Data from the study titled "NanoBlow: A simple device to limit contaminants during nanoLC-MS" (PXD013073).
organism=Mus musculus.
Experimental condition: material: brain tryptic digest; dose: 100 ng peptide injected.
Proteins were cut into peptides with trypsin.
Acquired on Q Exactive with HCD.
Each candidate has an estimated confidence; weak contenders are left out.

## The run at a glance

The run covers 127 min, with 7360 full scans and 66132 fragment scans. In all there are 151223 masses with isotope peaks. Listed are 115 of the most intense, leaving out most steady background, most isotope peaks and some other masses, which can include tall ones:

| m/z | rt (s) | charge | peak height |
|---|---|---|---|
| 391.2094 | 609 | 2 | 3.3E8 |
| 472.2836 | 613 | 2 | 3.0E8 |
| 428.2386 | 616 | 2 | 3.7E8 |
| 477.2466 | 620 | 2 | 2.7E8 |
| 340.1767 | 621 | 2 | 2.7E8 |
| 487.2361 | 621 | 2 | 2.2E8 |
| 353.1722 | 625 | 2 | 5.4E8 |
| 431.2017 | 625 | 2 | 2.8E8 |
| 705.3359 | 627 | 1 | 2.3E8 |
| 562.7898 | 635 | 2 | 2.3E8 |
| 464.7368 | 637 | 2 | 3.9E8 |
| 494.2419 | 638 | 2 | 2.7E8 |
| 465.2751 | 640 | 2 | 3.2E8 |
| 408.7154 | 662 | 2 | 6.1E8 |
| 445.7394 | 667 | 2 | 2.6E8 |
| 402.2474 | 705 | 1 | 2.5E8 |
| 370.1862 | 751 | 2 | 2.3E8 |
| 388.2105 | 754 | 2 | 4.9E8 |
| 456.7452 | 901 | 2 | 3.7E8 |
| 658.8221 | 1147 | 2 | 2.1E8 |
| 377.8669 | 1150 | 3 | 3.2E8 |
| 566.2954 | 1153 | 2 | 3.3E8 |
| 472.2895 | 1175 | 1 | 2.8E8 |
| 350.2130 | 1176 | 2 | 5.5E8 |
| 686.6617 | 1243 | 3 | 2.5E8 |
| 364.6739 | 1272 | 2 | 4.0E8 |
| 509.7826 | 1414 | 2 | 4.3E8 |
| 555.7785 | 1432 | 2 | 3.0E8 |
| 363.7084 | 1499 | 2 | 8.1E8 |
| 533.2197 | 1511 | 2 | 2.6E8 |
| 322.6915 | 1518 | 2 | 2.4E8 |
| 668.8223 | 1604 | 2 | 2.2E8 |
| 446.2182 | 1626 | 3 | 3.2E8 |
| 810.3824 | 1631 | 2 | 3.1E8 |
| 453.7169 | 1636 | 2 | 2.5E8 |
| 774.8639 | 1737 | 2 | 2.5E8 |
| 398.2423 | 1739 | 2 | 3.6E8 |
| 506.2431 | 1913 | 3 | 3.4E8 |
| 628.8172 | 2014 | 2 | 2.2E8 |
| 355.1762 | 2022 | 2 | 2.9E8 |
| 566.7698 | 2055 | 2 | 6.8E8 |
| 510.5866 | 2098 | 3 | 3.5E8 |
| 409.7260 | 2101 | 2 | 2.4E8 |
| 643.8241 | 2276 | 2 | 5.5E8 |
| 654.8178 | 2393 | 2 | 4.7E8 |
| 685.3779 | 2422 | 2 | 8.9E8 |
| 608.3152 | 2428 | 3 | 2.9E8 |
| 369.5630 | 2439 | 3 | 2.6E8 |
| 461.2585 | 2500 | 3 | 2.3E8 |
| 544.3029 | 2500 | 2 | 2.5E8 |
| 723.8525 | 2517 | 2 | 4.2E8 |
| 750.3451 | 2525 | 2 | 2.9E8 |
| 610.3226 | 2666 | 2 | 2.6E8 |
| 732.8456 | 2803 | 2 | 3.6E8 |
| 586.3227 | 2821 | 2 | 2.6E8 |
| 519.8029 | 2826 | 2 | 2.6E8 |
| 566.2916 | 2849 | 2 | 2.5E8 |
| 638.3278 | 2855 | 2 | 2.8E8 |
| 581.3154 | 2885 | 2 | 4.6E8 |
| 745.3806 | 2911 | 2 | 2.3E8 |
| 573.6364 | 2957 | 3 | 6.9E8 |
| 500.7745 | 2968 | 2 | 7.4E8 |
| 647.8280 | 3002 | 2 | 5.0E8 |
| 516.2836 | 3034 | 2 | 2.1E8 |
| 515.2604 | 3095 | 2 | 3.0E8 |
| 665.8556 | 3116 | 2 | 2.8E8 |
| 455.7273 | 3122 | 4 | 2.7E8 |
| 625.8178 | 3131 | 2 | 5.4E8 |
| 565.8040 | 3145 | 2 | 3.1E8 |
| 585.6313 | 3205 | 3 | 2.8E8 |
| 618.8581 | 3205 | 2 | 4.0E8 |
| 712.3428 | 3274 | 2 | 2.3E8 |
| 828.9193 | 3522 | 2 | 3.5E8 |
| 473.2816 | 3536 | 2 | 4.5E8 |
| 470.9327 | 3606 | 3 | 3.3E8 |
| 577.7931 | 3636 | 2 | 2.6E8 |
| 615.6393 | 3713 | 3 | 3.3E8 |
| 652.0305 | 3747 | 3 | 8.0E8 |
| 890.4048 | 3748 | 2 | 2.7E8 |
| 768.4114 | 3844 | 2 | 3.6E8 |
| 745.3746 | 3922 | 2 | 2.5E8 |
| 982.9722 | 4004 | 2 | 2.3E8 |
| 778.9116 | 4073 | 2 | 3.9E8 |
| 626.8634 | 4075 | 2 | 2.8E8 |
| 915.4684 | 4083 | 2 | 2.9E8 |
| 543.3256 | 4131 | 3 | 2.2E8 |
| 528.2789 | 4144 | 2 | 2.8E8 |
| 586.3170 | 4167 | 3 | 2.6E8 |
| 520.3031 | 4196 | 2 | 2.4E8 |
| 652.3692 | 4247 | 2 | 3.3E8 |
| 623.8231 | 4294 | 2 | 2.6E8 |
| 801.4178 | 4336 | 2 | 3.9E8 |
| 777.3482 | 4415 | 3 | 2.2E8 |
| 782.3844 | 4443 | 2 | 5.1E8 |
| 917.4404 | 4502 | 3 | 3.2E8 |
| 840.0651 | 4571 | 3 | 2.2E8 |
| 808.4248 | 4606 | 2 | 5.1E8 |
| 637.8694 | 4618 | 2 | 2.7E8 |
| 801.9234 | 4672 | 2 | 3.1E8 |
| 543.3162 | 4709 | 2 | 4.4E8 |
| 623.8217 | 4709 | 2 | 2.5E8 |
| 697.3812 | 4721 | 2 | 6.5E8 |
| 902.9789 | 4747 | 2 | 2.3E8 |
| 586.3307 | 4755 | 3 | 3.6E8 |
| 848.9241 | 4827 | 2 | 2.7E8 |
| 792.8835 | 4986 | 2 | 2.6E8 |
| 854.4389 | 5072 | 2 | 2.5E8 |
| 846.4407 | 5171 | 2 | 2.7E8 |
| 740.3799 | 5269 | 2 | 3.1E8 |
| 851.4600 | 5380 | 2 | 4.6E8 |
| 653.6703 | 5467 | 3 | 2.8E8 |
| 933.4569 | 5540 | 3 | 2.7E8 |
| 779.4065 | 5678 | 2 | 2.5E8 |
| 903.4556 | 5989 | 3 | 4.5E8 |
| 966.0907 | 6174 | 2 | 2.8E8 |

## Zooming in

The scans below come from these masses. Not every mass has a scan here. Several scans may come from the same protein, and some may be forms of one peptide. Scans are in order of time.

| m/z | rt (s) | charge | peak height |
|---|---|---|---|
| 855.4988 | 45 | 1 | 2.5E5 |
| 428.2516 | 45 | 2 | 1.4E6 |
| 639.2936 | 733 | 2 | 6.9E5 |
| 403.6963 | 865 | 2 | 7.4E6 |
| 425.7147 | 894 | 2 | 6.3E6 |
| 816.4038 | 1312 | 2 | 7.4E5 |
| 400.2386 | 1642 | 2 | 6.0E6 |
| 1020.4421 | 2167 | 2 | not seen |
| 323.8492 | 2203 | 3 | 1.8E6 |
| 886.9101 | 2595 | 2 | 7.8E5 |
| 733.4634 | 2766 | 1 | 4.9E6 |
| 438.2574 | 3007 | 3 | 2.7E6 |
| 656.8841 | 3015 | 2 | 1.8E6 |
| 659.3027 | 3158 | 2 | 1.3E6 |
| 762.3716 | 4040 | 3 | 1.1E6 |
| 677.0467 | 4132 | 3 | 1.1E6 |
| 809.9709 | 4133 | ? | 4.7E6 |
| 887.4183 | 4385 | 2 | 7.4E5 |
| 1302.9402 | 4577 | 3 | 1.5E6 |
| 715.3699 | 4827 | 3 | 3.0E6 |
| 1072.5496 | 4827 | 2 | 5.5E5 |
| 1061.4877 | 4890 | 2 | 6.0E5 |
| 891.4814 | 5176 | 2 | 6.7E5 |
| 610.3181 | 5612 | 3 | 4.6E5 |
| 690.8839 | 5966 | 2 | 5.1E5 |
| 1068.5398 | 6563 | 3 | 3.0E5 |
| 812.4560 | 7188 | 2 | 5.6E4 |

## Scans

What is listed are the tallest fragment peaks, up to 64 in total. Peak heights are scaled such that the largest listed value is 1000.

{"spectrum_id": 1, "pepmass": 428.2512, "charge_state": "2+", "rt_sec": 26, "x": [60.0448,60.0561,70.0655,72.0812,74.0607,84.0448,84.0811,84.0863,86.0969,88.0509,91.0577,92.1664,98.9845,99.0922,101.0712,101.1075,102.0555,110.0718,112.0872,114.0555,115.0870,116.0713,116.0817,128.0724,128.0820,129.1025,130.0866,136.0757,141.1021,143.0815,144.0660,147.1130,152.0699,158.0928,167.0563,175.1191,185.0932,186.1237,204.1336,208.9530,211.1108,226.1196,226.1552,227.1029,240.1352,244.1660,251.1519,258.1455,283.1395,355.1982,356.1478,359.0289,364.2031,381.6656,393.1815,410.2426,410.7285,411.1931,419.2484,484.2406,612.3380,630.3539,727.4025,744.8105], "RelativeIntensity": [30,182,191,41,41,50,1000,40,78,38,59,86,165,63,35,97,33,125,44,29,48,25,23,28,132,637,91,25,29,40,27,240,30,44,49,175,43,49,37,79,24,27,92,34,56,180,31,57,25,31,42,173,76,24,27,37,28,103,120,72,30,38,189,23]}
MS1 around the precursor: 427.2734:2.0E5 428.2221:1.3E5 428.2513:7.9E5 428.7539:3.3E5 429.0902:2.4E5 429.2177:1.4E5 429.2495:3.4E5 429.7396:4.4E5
First choice: KPEEKPK
Confidence in the match: 98%
Fragment assignments: 84.0811 -> imm. K-NH3, 129.1025 -> y1-H2O, 147.1130 -> y1, 70.0655 -> imm. P, 727.4025 -> y6, 244.1660 -> y2, 419.2484 -> prec-H2O++, 101.1075 -> a1, 226.1552 -> b2, 130.0866 -> y1-NH3, 364.2031 -> y6++, 484.2406 -> b4, 84.0448 -> imm. E-H2O, 356.1478 -> int(PEE), 102.0555 -> imm. E, 355.1982 -> b3, 612.3380 -> b5

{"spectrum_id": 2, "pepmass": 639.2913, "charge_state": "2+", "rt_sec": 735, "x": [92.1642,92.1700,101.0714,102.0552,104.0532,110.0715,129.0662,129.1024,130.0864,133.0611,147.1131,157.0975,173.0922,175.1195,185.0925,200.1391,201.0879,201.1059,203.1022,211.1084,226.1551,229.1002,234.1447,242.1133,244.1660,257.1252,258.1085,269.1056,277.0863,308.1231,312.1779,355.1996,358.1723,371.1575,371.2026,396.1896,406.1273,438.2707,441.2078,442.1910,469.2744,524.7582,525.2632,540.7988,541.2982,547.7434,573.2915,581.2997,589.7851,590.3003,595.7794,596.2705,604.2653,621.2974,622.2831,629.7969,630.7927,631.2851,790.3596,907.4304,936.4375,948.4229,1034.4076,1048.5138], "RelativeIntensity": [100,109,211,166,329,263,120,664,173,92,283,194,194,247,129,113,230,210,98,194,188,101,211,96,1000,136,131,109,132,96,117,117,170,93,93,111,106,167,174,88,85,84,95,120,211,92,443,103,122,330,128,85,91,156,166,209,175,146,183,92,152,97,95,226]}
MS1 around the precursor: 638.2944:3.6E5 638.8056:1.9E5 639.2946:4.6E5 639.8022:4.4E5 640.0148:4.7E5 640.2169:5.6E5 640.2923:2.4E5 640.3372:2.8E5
First choice: SPGEAKS(ph)PAEPK
Confidence in the match: 98%
Fragment assignments: 244.1660 -> y2, 129.1024 -> y1-H2O, 590.3003 -> prec-H3PO4++, 147.1131 -> y1, 541.2982 -> y5, 157.0975 -> a2, 226.1551 -> y2-H2O, 130.0864 -> y1-NH3, 102.0552 -> imm. E, 936.4375 -> b10-H3PO4, 258.1085 -> int(GEA), 185.0925 -> b2, 595.7794 -> y11++, 355.1996 -> y3-H2O, 242.1133 -> b3, 371.1575 -> b4, 907.4304 -> y8, 442.1910 -> b5

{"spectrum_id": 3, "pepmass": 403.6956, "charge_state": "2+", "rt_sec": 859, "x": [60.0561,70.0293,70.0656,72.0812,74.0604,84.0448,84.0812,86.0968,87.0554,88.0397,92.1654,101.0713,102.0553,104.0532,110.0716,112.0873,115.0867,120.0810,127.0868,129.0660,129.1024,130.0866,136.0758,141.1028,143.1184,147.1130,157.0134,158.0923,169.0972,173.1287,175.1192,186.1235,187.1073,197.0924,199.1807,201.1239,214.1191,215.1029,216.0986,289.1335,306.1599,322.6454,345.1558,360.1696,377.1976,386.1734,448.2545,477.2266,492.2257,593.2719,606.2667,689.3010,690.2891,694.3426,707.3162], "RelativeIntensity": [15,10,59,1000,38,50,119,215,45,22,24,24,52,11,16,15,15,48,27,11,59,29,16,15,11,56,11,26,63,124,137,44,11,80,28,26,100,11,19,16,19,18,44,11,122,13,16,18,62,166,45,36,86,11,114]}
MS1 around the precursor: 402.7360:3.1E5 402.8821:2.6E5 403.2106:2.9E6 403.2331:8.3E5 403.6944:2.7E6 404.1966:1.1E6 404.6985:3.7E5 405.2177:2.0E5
First choice: VNTDAMR
Confidence in the match: 99%
Fragment assignments: 72.0812 -> imm. V, 593.2719 -> y5, 175.1192 -> y1, 377.1976 -> y3, 707.3162 -> y6, 214.1191 -> b2, 690.2891 -> y6-NH3, 197.0924 -> b2-NH3, 492.2257 -> y4, 87.0554 -> imm. N, 345.1558 -> y6-H2O++, 186.1235 -> a2, 74.0604 -> imm. T, 689.3010 -> y6-H2O, 158.0923 -> y1-NH3, 88.0397 -> imm. D, 306.1599 -> y2, 216.0986 -> int(NT), 289.1335 -> y2-NH3, 112.0873 -> imm. R-NH3, 360.1696 -> y3-NH3, 104.0532 -> imm. M

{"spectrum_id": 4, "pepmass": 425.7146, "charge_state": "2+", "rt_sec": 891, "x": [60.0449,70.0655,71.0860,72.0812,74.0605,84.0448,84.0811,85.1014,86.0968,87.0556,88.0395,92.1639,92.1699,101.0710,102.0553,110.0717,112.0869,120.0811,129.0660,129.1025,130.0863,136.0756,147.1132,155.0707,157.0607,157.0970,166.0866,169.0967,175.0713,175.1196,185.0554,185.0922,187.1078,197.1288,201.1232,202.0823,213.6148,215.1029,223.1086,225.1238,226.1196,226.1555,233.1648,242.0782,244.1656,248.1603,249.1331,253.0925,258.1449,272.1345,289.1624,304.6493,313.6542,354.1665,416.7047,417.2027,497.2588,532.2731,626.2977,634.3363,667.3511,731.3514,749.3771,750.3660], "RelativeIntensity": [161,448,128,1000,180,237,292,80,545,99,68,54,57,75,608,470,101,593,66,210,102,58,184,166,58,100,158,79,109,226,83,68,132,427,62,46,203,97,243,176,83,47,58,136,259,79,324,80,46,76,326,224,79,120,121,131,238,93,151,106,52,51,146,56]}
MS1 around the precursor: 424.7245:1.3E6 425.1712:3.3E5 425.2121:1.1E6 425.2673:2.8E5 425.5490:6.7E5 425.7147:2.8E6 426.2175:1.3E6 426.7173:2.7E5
First choice: (pyro)-QLEAHNR
Confidence in the match: 90%
Fragment assignments: 102.0553 -> imm. E, 86.0968 -> imm. L/I, 110.0717 -> imm. H, 197.1288 -> a2, 289.1624 -> y2, 249.1331 -> y4++, 497.2588 -> y4, 84.0448 -> a1, 175.1196 -> y1, 304.6493 -> y5-H2O++, 225.1238 -> b2, 626.2977 -> y5, 417.2027 -> prec-NH3++, 416.7047 -> prec-H2O++, 354.1665 -> b3, 112.0869 -> imm. R-NH3, 87.0556 -> imm. N, 313.6542 -> y5++, 272.1345 -> y2-NH3, 101.0710 -> imm. Q

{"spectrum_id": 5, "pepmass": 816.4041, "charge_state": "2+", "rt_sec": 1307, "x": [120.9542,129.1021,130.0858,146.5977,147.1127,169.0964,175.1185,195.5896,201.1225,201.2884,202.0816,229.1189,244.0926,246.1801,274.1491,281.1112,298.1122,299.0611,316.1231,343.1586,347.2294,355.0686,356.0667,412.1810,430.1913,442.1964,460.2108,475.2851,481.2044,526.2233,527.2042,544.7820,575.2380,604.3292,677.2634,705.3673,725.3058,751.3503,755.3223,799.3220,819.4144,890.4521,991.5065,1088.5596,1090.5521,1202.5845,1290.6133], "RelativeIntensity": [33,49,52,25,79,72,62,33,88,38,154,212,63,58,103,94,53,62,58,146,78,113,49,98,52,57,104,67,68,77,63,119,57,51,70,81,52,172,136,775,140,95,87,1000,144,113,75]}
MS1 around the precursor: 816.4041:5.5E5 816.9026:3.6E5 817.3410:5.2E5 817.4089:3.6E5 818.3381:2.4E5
First choice: VENSNPTANTEQTVK
Confidence in the match: 99%
Fragment assignments: 1088.5596 -> y10, 229.1189 -> b2, 202.0816 -> int(NS), 343.1586 -> b3, 819.4144 -> y7, 544.7820 -> y10++, 1202.5845 -> y11, 412.1810 -> b4-H2O, 890.4521 -> y8, 201.1225 -> a2, 991.5065 -> y9, 705.3673 -> y6, 147.1127 -> y1, 347.2294 -> y3, 526.2233 -> b5-H2O, 475.2851 -> y4, 527.2042 -> b5-NH3, 244.0926 -> int(EN), 246.1801 -> y2, 316.1231 -> int(NSN), 298.1122 -> int(NSN-H2O), 130.0858 -> y1-NH3, 725.3058 -> b7-NH3, 430.1913 -> b4, 604.3292 -> y5, 129.1021 -> y1-H2O

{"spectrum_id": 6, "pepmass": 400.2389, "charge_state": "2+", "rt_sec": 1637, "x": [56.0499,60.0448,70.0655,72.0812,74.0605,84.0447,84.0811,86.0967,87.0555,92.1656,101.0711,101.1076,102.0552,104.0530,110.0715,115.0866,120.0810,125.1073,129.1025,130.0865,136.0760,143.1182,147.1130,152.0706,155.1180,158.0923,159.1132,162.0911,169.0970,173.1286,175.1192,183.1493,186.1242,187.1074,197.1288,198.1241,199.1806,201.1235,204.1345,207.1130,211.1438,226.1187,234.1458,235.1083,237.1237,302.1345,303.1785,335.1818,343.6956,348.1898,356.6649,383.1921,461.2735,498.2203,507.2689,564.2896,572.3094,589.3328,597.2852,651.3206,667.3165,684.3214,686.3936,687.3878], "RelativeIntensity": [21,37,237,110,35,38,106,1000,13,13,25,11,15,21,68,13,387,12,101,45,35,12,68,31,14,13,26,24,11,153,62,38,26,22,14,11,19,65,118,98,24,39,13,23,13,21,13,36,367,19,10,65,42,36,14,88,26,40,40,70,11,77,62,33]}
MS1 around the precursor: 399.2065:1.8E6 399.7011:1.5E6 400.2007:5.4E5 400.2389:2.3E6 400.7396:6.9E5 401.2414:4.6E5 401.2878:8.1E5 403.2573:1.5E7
First choice: LPQLNSK
Confidence in the match: 98%
Fragment assignments: 86.0967 -> imm. L/I, 343.6956 -> y6++, 70.0655 -> imm. P, 84.0811 -> imm. K-NH3, 129.1025 -> y1-H2O, 147.1130 -> y1, 686.3936 -> y6, 130.0865 -> y1-NH3, 461.2735 -> y4, 589.3328 -> y5, 226.1187 -> int(PQ), 183.1493 -> a2, 84.0447 -> imm. Q-NH3, 60.0448 -> imm. S, 335.1818 -> y6-NH3++, 572.3094 -> y5-NH3, 101.0711 -> imm. Q, 211.1438 -> b2, 348.1898 -> y3, 87.0555 -> imm. N, 234.1458 -> y2, 198.1241 -> int(PQ-CO), 101.1076 -> imm. K

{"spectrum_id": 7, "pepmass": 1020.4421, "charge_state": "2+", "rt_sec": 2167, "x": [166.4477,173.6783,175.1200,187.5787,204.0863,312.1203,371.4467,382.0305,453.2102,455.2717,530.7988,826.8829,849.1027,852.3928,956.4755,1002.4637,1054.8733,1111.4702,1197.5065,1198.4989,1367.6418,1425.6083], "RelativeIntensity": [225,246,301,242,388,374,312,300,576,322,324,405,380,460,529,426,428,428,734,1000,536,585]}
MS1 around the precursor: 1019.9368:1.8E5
First choice: EEAGGGGGGGISEEEAAQYDR at M+1
Confidence in the match: 55%
Fragment assignments: 1197.5065 -> y10, 453.2102 -> y3, 852.3928 -> y7, 312.1203 -> b3-H2O, 175.1200 -> y1

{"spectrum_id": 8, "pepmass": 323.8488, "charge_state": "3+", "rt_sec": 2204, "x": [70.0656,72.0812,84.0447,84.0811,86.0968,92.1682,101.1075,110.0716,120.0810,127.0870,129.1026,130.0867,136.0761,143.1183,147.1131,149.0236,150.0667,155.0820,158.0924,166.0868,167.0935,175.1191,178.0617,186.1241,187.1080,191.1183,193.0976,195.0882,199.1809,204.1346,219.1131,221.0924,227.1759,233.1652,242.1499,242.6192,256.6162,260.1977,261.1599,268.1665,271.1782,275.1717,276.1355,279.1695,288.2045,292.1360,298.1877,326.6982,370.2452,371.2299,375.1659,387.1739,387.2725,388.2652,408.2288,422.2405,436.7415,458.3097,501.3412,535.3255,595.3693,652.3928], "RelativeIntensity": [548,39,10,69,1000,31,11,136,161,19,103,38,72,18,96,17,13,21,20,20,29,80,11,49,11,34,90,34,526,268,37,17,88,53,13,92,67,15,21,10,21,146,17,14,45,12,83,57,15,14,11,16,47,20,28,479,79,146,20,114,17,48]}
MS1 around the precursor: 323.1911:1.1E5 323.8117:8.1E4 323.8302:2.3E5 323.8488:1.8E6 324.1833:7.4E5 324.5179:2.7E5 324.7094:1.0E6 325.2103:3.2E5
First choice: PGYGHAVLR
Confidence in the match: 99%
Fragment assignments: 86.0968 -> imm. L/I, 70.0656 -> imm. P, 458.3097 -> y4, 110.0716 -> imm. H, 193.0976 -> int(GY-CO), 298.1877 -> y5++, 175.1191 -> y1, 436.7415 -> y8++, 136.0761 -> imm. Y, 256.6162 -> b5++, 326.6982 -> y6++, 652.3928 -> y6, 387.2725 -> y3, 288.2045 -> y2, 72.0812 -> imm. V, 195.0882 -> int(GH), 167.0935 -> int(GH-CO), 408.2288 -> y7++, 155.0820 -> b2, 271.1782 -> y2-NH3, 158.0924 -> y1-NH3, 127.0870 -> a2, 595.3693 -> y5, 221.0924 -> int(GY), 370.2452 -> y3-NH3, 292.1360 -> b6++, 375.1659 -> b4

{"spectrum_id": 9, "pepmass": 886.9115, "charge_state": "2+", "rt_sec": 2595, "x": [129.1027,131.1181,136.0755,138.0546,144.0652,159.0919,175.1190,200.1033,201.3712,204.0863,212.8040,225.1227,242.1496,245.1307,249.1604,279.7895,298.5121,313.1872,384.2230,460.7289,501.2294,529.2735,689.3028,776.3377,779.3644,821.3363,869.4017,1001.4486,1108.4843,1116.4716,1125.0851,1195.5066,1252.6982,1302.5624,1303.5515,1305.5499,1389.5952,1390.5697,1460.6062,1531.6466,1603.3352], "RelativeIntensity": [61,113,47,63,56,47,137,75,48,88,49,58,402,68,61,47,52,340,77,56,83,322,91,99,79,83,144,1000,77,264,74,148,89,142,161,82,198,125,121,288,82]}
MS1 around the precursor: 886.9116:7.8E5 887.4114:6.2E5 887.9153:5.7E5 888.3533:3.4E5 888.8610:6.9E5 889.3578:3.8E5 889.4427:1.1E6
First choice: LQAASWDPQSC(cam)PQER
Confidence in the match: 99%
Fragment assignments: 1001.4486 -> y8, 242.1496 -> b2, 313.1872 -> b3, 529.2735 -> y4, 1531.6466 -> y13, 1116.4716 -> y9, 1389.5952 -> y11, 869.4017 -> b8, 1302.5624 -> y10, 175.1190 -> y1, 1460.6062 -> y12, 776.3377 -> y6, 689.3028 -> y5, 501.2294 -> y8++, 384.2230 -> b4, 200.1033 -> int(QA), 225.1227 -> b2-NH3, 159.0919 -> imm. W

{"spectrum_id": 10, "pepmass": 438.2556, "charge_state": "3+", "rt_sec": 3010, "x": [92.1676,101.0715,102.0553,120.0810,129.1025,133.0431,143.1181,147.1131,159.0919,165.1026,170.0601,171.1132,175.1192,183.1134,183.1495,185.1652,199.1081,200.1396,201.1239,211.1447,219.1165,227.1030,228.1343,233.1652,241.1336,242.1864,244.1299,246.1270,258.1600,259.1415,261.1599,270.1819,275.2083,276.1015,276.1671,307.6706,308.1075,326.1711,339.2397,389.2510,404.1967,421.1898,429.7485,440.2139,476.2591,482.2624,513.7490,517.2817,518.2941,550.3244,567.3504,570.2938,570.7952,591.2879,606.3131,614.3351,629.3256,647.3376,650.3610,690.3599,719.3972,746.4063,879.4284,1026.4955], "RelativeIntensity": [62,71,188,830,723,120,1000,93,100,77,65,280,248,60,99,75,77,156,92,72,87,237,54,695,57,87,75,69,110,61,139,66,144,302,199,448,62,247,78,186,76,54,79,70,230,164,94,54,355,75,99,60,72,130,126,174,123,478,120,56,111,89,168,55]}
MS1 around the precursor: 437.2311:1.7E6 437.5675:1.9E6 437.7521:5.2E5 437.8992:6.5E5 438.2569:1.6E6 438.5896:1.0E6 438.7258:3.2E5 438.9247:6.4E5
First choice: LKPEVVEELTR
Confidence in the match: 99%
Fragment assignments: 647.3376 -> y5, 518.2941 -> y4, 175.1192 -> y1, 276.1671 -> y2, 102.0553 -> imm. E, 389.2510 -> y3, 629.3256 -> y5-H2O, 258.1600 -> y2-H2O, 567.3504 -> b5, 746.4063 -> y6, 242.1864 -> b2, 339.2397 -> b3, 550.3244 -> b5-NH3, 259.1415 -> y2-NH3

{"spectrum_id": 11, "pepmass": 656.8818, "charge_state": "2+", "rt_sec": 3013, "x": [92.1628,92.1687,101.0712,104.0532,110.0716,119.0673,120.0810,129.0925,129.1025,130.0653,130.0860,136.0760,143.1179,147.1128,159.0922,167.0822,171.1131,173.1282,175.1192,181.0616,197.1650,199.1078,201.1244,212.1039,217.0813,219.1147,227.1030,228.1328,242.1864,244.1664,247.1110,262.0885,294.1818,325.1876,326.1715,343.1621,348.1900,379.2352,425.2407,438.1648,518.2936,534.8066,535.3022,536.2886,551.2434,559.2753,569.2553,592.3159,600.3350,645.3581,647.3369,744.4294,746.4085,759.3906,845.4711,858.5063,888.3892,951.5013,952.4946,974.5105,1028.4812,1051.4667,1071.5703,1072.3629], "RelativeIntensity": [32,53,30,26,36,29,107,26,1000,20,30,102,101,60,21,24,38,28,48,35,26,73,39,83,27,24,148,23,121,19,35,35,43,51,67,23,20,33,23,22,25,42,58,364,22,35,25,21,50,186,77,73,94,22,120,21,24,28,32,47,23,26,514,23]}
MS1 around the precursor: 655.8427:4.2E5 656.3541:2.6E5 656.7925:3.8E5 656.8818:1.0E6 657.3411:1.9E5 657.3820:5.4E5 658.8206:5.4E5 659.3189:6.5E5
The same neutral mass as scan 10, at another charge and at about the same time. Shared peaks include scan 10's b2, y1, y4, y5 and y6.
First choice: LKPEVVEELTR
Confidence in the match: 99%
Fragment assignments: 1071.5703 -> y9, 536.2886 -> y9++, 242.1864 -> b2, 845.4711 -> y7, 746.4085 -> y6, 647.3369 -> y5, 326.1715 -> int(PEV), 600.3350 -> y10++, 175.1192 -> y1, 974.5105 -> y8, 518.2936 -> y4, 425.2407 -> int(PEVV)

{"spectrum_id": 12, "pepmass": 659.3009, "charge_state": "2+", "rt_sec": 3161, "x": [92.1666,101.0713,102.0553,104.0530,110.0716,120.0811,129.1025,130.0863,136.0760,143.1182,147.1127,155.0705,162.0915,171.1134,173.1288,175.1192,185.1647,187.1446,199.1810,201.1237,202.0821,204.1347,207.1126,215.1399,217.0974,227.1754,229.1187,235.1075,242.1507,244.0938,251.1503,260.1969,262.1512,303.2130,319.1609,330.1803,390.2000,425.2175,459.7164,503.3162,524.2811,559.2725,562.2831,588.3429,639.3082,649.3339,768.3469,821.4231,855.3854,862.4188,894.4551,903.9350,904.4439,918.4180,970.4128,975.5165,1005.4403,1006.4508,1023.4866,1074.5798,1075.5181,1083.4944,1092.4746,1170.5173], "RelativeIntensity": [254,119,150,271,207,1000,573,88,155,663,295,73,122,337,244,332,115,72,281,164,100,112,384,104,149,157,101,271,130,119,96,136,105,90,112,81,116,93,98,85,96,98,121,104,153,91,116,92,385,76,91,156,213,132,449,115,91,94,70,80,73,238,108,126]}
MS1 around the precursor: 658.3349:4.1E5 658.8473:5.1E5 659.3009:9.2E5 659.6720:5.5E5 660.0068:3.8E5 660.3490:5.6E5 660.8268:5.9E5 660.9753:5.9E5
First choice: FSLDSEDVYSR
Confidence in the match: 99%
Fragment assignments: 120.0811 -> imm. F, 970.4128 -> y8, 855.3854 -> y7, 207.1126 -> a2, 175.1192 -> y1, 235.1075 -> b2, 1083.4944 -> y9, 136.0760 -> imm. Y, 639.3082 -> y5, 102.0553 -> imm. E, 217.0974 -> b2-H2O, 1170.5173 -> y10, 768.3469 -> y6, 262.1512 -> y2, 524.2811 -> y4, 425.2175 -> y3, 330.1803 -> b3-H2O

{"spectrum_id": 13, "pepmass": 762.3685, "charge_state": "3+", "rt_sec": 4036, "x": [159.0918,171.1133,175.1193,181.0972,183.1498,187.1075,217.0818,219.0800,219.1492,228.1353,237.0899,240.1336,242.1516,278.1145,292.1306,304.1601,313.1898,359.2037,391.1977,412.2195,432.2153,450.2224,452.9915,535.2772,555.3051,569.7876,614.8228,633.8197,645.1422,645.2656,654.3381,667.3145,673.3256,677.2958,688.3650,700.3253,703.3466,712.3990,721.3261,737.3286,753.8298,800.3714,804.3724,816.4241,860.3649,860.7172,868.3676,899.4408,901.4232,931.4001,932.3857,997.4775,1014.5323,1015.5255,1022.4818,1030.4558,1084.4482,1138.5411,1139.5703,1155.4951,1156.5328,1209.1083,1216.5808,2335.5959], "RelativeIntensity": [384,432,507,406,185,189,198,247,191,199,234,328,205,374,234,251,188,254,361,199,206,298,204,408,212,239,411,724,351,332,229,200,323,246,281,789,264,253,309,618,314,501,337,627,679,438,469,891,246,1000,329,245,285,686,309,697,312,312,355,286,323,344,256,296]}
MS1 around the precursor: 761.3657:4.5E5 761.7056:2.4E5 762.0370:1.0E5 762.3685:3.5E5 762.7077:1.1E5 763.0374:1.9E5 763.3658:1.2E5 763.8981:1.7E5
First choice: RQEEAWVIGSVVAC(cam)PEDSPR
Confidence in the match: 90%
Fragment assignments: 931.4001 -> y8, 899.4408 -> b7, 700.3253 -> y6, 1030.4558 -> y9, 860.3649 -> y7, 175.1193 -> y1, 800.3714 -> b6, 535.2772 -> b9++, 159.0918 -> imm. W, 1139.5703 -> b10-NH3, 450.2224 -> b7++, 1216.5808 -> y11, 359.2037 -> y3, 569.7876 -> b10-H2O++
Probable co-eluting peptide: IPSAVGYQPTLATDM(ox)GTMQER (3+), giving 304.1601 -> y2, 688.3650 -> b7, 816.4241 -> b8, 868.3676 -> y7, 1014.5323 -> b10, 1084.4482 -> y9

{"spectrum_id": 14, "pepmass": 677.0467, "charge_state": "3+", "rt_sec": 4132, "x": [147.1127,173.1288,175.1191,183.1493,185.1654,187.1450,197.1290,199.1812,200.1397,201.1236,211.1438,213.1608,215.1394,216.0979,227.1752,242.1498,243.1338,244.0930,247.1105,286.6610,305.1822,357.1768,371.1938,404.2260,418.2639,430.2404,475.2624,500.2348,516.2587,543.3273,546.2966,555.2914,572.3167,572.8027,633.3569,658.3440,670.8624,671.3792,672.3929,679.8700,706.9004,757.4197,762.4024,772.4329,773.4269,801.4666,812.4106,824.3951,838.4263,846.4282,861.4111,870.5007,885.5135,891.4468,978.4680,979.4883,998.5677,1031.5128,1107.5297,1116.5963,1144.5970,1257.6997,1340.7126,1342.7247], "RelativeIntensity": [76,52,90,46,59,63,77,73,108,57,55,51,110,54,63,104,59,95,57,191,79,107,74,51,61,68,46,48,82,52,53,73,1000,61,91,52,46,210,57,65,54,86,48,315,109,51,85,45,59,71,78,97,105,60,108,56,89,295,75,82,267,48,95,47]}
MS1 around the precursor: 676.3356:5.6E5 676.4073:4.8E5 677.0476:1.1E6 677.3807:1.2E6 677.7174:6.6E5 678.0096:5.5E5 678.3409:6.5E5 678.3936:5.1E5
First choice: VYTRPEDLGLLTVPATQR
Confidence in the match: 99%
Fragment assignments: 572.3167 -> y5, 772.4329 -> y7, 1031.5128 -> b9, 1144.5970 -> b10, 671.3792 -> y6, 286.6610 -> y5++, 215.1394 -> int(LT), 885.5135 -> y8, 1340.7126 -> b12-H2O, 633.3569 -> y12-H2O++, 175.1191 -> y1, 516.2587 -> b9++, 861.4111 -> b7, 197.1290 -> int(VP), 555.2914 -> y5-NH3, 199.1812 -> int(LL-CO), 679.8700 -> b12++, 187.1450 -> int(LT-CO), 227.1752 -> int(LL), 572.8027 -> b10++, 201.1236 -> int(TV), 706.9004 -> y13++, 173.1288 -> int(TV-CO), 404.2260 -> y3, 1257.6997 -> b11, 670.8624 -> b12-H2O++, 475.2624 -> y4

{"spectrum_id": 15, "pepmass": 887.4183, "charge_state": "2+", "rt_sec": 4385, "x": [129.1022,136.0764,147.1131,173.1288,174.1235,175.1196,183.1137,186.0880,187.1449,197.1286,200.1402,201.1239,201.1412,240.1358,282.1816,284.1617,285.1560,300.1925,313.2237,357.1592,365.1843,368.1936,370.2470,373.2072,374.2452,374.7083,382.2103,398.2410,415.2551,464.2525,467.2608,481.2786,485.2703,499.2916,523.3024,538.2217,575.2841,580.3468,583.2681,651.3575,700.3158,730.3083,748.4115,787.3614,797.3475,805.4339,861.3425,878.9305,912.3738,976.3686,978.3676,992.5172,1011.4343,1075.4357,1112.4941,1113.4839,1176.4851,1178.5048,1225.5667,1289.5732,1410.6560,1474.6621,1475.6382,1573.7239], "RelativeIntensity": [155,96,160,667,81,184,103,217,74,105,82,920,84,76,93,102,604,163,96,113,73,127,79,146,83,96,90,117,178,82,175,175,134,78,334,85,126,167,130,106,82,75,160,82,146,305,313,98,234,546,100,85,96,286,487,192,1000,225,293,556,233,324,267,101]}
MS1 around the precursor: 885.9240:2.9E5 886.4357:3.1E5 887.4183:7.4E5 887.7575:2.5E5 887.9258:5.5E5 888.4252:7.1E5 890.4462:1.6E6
First choice: TVVGQITVDMM(ox)YGGMR
Confidence in the match: 90%
Competing matches: TVVGQITVDM(ox)MYGGMR - 5%
Fragment assignments under the best match: 1176.4851 -> y10, 201.1239 -> b2, 173.1288 -> a2, 285.1560 -> int(VGQ), 1289.5732 -> y11, 976.3686 -> y8, 1112.4941 -> y10-CH4SO, 1474.6621 -> y13, 861.3425 -> y7, 1225.5667 -> y11-CH4SO, 1075.4357 -> y9, 912.3738 -> y8-CH4SO, 1410.6560 -> y13-CH4SO, 186.0880 -> int(GQ), 175.1196 -> y1, 467.2608 -> b5-H2O, 580.3468 -> b6-H2O, 300.1925 -> b3, 797.3475 -> y7-CH4SO, 485.2703 -> b5, 583.2681 -> y5, 398.2410 -> int(VGQI), 183.1137 -> b2-H2O, 1573.7239 -> y14, 1011.4343 -> y9-CH4SO, 136.0764 -> imm. Y, 282.1816 -> b3-H2O, 538.2217 -> y9++, 700.3158 -> y12-H2O++, 787.3614 -> y14++, 730.3083 -> y6

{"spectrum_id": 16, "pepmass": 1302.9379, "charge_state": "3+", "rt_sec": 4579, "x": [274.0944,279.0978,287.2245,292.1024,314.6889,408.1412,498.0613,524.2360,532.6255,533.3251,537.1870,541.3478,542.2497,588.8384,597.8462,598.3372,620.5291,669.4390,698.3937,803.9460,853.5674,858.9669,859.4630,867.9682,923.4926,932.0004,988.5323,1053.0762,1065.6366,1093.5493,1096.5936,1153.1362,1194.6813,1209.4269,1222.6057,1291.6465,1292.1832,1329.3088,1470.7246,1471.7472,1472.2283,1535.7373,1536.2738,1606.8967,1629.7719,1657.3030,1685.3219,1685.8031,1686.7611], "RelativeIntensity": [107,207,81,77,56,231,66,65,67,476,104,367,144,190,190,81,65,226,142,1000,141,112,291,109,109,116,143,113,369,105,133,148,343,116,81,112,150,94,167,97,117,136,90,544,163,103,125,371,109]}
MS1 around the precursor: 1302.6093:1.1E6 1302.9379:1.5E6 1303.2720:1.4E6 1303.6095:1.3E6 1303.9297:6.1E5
First choice: YDEEGGGEEDQDYDLSQ(deam)LQQPDTVEPDAIKPVGIR
Confidence in the match: 90%
Competing matches: YDEEGGGEEDQDYDLSQLQ(deam)QPDTVEPDAIKPVGIR - 5%
Fragment assignments under the best match: 803.9460 -> y15++, 1606.8967 -> y15, 533.3251 -> y10++, 1685.8031 -> y31++, 1065.6366 -> y10, 541.3478 -> y5, 1194.6813 -> y11, 859.4630 -> y16-NH3++, 408.1412 -> b3, 669.4390 -> y6, 279.0978 -> b2, 597.8462 -> y11++, 588.8384 -> y11-H2O++, 1292.1832 -> y23++, 1153.1362 -> y21++, 542.2497 -> int(PDTVE), 988.5323 -> y18++, 853.5674 -> y8, 1535.7373 -> y27++, 1096.5936 -> y20++, 1209.4269 -> b11, 932.0004 -> y17++, 1053.0762 -> y19++, 858.9669 -> y16-H2O++, 923.4926 -> y17-NH3++, 867.9682 -> y16++, 537.1870 -> b4, 1657.3030 -> y30++

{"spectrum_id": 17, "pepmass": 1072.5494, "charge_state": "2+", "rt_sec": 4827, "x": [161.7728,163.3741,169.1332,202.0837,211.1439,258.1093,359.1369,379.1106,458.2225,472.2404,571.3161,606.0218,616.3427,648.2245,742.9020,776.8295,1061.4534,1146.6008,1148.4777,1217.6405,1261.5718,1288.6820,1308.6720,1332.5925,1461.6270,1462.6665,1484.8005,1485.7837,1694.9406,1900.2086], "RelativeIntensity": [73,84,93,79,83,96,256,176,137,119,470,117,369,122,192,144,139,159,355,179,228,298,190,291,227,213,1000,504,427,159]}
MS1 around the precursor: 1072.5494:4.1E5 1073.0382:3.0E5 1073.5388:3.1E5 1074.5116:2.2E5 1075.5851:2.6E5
First choice: SMC(cam)APLPVAAQSTTLPSLSGR
Confidence in the match: 90%
Fragment assignments: 1484.8005 -> y15, 1694.9406 -> y17, 616.3427 -> y6, 1288.6820 -> y13, 742.9020 -> y15++, 1217.6405 -> y12, 379.1106 -> b3, 1146.6008 -> y11, 211.1439 -> int(PL)

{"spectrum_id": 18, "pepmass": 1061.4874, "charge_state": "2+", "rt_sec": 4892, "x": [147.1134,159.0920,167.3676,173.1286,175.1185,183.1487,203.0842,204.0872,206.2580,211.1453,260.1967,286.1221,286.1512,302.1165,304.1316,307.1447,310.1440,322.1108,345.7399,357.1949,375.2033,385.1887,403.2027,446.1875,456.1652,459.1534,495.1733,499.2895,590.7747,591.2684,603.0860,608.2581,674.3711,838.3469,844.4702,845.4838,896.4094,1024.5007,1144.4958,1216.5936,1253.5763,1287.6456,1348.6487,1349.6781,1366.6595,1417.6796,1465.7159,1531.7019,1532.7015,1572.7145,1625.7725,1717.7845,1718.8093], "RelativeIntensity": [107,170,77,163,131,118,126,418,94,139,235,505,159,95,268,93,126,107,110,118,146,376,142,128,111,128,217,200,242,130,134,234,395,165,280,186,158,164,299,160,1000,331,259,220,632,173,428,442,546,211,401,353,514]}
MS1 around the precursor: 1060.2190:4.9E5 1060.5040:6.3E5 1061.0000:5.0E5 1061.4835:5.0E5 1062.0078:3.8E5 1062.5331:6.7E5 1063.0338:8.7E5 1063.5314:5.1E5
First choice: M(ox)GTVWDEAEQDGIGEEVLK
Confidence in the match: 85%
Fragment assignments: 1532.7015 -> y14 13C, 1531.7019 -> y14, 674.3711 -> y6, 1717.7845 -> y15, 1287.6456 -> y12, 844.4702 -> y8, 260.1967 -> y2, 159.0920 -> imm. W, 1216.5936 -> y11, 591.2684 -> b5, 147.1134 -> y1

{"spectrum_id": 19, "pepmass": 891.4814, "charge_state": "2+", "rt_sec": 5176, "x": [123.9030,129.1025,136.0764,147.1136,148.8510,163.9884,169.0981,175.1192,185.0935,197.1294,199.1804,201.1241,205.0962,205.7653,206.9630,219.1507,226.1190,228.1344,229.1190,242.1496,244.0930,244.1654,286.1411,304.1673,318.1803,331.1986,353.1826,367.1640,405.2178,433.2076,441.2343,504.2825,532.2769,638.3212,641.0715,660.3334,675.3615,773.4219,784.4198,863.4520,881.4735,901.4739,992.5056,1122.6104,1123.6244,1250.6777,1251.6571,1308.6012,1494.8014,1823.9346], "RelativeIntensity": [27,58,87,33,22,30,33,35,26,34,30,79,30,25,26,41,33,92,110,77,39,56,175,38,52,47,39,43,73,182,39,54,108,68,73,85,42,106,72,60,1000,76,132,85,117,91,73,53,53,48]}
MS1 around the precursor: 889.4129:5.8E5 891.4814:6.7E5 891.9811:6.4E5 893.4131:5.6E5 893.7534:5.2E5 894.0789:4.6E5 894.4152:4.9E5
First choice: DLGFVQLQPPGDLASPK
Confidence in the match: 99%
Fragment assignments: 881.4735 -> y9, 433.2076 -> b4, 286.1411 -> b3, 992.5056 -> y10-NH3, 229.1190 -> b2, 532.2769 -> b5, 773.4219 -> b7, 228.1344 -> int(VQ), 1250.6777 -> y12, 660.3334 -> b6, 1122.6104 -> y11, 201.1241 -> a2, 242.1496 -> int(QL), 901.4739 -> b8, 784.4198 -> y8, 863.4520 -> y9-H2O, 129.1025 -> y1-H2O, 244.1654 -> y2, 504.2825 -> a5, 318.1803 -> int(LGF), 331.1986 -> y3, 367.1640 -> int(PPGD), 675.3615 -> y13++, 441.2343 -> y9++, 304.1673 -> int(GFV), 226.1190 -> int(QP), 147.1136 -> y1, 205.0962 -> int(GF), 185.0935 -> int(SP)

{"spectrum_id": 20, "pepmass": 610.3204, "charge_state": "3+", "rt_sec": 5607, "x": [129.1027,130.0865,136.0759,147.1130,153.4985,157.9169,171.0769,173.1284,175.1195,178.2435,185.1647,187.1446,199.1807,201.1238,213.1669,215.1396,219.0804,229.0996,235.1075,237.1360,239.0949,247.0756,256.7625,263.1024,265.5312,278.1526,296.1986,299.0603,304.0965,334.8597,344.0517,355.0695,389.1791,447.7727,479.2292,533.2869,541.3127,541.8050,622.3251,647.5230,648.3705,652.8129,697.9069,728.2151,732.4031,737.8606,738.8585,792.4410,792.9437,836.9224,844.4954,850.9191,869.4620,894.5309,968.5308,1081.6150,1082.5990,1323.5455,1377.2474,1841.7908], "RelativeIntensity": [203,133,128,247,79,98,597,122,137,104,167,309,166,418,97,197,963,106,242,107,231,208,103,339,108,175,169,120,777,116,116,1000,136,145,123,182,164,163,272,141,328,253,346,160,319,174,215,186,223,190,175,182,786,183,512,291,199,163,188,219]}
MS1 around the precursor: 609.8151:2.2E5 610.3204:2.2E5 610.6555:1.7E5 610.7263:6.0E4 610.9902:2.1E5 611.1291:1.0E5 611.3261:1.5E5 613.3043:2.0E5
First choice: DMGMVTILVHNTASALR
Confidence in the match: 99%
Fragment assignments: 219.0804 -> a2, 869.4620 -> y8, 304.0965 -> b3, 968.5308 -> y9, 697.9069 -> y13++, 732.4031 -> y7, 1081.6150 -> y10, 247.0756 -> b2, 541.3127 -> y10++, 175.1195 -> y1

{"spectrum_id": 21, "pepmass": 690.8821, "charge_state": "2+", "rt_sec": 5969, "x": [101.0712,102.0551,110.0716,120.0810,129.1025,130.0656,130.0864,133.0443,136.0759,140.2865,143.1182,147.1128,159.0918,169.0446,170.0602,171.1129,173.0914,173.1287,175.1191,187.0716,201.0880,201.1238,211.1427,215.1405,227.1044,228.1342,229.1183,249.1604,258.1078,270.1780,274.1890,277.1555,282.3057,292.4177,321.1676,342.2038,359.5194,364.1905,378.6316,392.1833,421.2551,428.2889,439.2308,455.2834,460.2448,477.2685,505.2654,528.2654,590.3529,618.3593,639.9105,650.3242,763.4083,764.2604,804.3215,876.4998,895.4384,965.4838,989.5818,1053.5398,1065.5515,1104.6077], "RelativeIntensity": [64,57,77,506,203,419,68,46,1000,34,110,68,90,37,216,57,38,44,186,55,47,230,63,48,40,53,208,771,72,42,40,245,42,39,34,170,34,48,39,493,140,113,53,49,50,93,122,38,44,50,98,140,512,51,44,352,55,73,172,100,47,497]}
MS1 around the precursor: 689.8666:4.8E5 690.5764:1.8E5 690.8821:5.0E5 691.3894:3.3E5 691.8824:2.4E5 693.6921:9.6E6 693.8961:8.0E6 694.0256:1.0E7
First choice: YLDLILNDFVR
Confidence in the match: 99%
Fragment assignments: 136.0759 -> imm. Y, 249.1604 -> a2, 763.4083 -> y6, 120.0810 -> imm. F, 1104.6077 -> y9, 392.1833 -> b3, 876.4998 -> y7, 277.1555 -> b2, 201.1238 -> int(LD-CO), 229.1183 -> int(LD), 175.1191 -> y1, 989.5818 -> y8, 342.2038 -> int(LDL), 650.3242 -> y5, 421.2551 -> y3, 505.2654 -> b4, 477.2685 -> a4, 228.1342 -> int(LN), 618.3593 -> b5, 364.1905 -> a3, 590.3529 -> a5, 274.1890 -> y2

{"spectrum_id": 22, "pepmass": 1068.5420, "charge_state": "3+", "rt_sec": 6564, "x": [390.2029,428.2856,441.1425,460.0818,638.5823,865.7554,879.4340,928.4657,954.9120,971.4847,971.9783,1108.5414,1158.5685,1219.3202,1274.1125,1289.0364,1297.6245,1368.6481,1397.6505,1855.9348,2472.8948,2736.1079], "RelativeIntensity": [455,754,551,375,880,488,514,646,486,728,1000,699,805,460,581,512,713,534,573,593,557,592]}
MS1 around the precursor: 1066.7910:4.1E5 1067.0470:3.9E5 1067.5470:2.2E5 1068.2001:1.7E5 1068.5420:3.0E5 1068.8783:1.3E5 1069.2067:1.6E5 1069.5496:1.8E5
First choice: LVGEFLEVTC(cam)ISPTFIC(cam)DHPQ(deam)IMSPLAK
Confidence in the match: 50%
Fragment assignments: 971.9783 -> y17++, 1158.5685 -> b20++, 428.2856 -> y4, 1108.5414 -> y19++, 928.4657 -> y16++, 1855.9348 -> y16, 1397.6505 -> y12, 390.2029 -> int(EFL)

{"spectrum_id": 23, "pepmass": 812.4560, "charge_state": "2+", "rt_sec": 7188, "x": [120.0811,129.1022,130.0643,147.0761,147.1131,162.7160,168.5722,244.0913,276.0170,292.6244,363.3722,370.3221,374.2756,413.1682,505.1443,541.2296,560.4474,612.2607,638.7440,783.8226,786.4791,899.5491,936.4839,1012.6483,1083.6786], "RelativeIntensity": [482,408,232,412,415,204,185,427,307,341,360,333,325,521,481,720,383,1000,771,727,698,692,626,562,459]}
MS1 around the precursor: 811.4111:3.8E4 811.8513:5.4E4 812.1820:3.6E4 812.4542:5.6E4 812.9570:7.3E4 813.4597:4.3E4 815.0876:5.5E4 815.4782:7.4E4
First choice: (pyro)-QSVDQALLNGLELLK
Confidence in the match: 90%
Fragment assignments: 612.2607 -> b6, 541.2296 -> b5, 786.4791 -> y7, 899.5491 -> y8, 1012.6483 -> y9, 413.1682 -> b4, 1083.6786 -> y10, 244.0913 -> int(DQ), 147.1131 -> y1, 129.1022 -> y1-H2O

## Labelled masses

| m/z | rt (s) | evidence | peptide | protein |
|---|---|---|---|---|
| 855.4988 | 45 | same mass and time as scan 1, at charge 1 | KPEEKPK | Nefh (or a close relative) |
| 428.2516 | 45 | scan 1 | KPEEKPK | Nefh (or a close relative) |
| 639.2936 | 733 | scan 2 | SPGEAKS(ph)PAEPK | Nefh |
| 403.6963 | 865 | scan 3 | VNTDAMR | Nefh |
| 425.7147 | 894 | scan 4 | (pyro)-QLEAHNR | Nefh |
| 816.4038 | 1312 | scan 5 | VENSNPTANTEQTVK | Lrrc7 |
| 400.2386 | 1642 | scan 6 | LPQLNSK | Phyhipl (or a close relative) |
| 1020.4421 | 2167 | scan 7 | EEAGGGGGGGISEEEAAQYDR at M+1 (uncertain) | Sae1, if the peptide is right |
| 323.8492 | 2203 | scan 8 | PGYGHAVLR | Cs |
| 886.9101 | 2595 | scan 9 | LQAASWDPQSC(cam)PQER | Mlc1 |
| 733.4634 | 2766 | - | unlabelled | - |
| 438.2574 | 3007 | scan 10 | LKPEVVEELTR | Ncs1 |
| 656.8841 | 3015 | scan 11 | LKPEVVEELTR | Ncs1 |
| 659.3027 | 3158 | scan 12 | FSLDSEDVYSR | Shank2 |
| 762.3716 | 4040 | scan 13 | RQEEAWVIGSVVAC(cam)PEDSPR | Gart |
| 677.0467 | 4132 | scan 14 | VYTRPEDLGLLTVPATQR | Epb41l1 |
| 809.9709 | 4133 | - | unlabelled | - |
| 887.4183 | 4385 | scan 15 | TVVGQITVDMM(ox)YGGMR (site uncertain) | Cs |
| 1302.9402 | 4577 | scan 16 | YDEEGGGEEDQDYDLSQ(deam)LQQPDTVEPDAIKPVGIR (site uncertain) | Cdh2 |
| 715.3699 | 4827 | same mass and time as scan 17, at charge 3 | SMC(cam)APLPVAAQSTTLPSLSGR | Lrrc7 |
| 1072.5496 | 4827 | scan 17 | SMC(cam)APLPVAAQSTTLPSLSGR | Lrrc7 |
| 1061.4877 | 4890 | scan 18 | M(ox)GTVWDEAEQDGIGEEVLK | a variant or close relative of Psmc3 |
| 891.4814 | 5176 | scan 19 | DLGFVQLQPPGDLASPK | Epb41l1 |
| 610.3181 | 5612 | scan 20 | DMGMVTILVHNTASALR | Ephx2 |
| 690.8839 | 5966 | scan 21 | YLDLILNDFVR | Kars1 |
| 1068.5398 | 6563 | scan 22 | LVGEFLEVTC(cam)ISPTFIC(cam)DHPQ(deam)IMSPLAK (uncertain) | Kars1, if the peptide is right |
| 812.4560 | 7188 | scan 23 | (pyro)-QSVDQALLNGLELLK | Dst |

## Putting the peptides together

- Scans 1, 2, 3 and 4: 4 peptides of Neurofilament heavy polypeptide (Nefh, P19246). These scans cover residues 115-121, 304-310, 553-564 and 1033-1039 of its 1090 residues. 1 of the peptides could also come from a close relative.
- Scans 5 and 17: 2 peptides of Leucine-rich repeat-containing protein 7 (Lrrc7, Q80TE7). These scans cover residues 539-559 and 596-610 of its 1490 residues.
- Scans 8 and 15: 2 peptides of Citrate synthase, mitochondrial (Cs, Q9CZU6). These scans cover residues 58-73 and 343-351 of its 464 residues.
- Scans 14 and 19: 2 peptides of Erythrocyte membrane protein band 4.1 like 1 (Epb41l1, E9PV14). These scans cover residues 566-583 and 1132-1148 of its 1556 residues.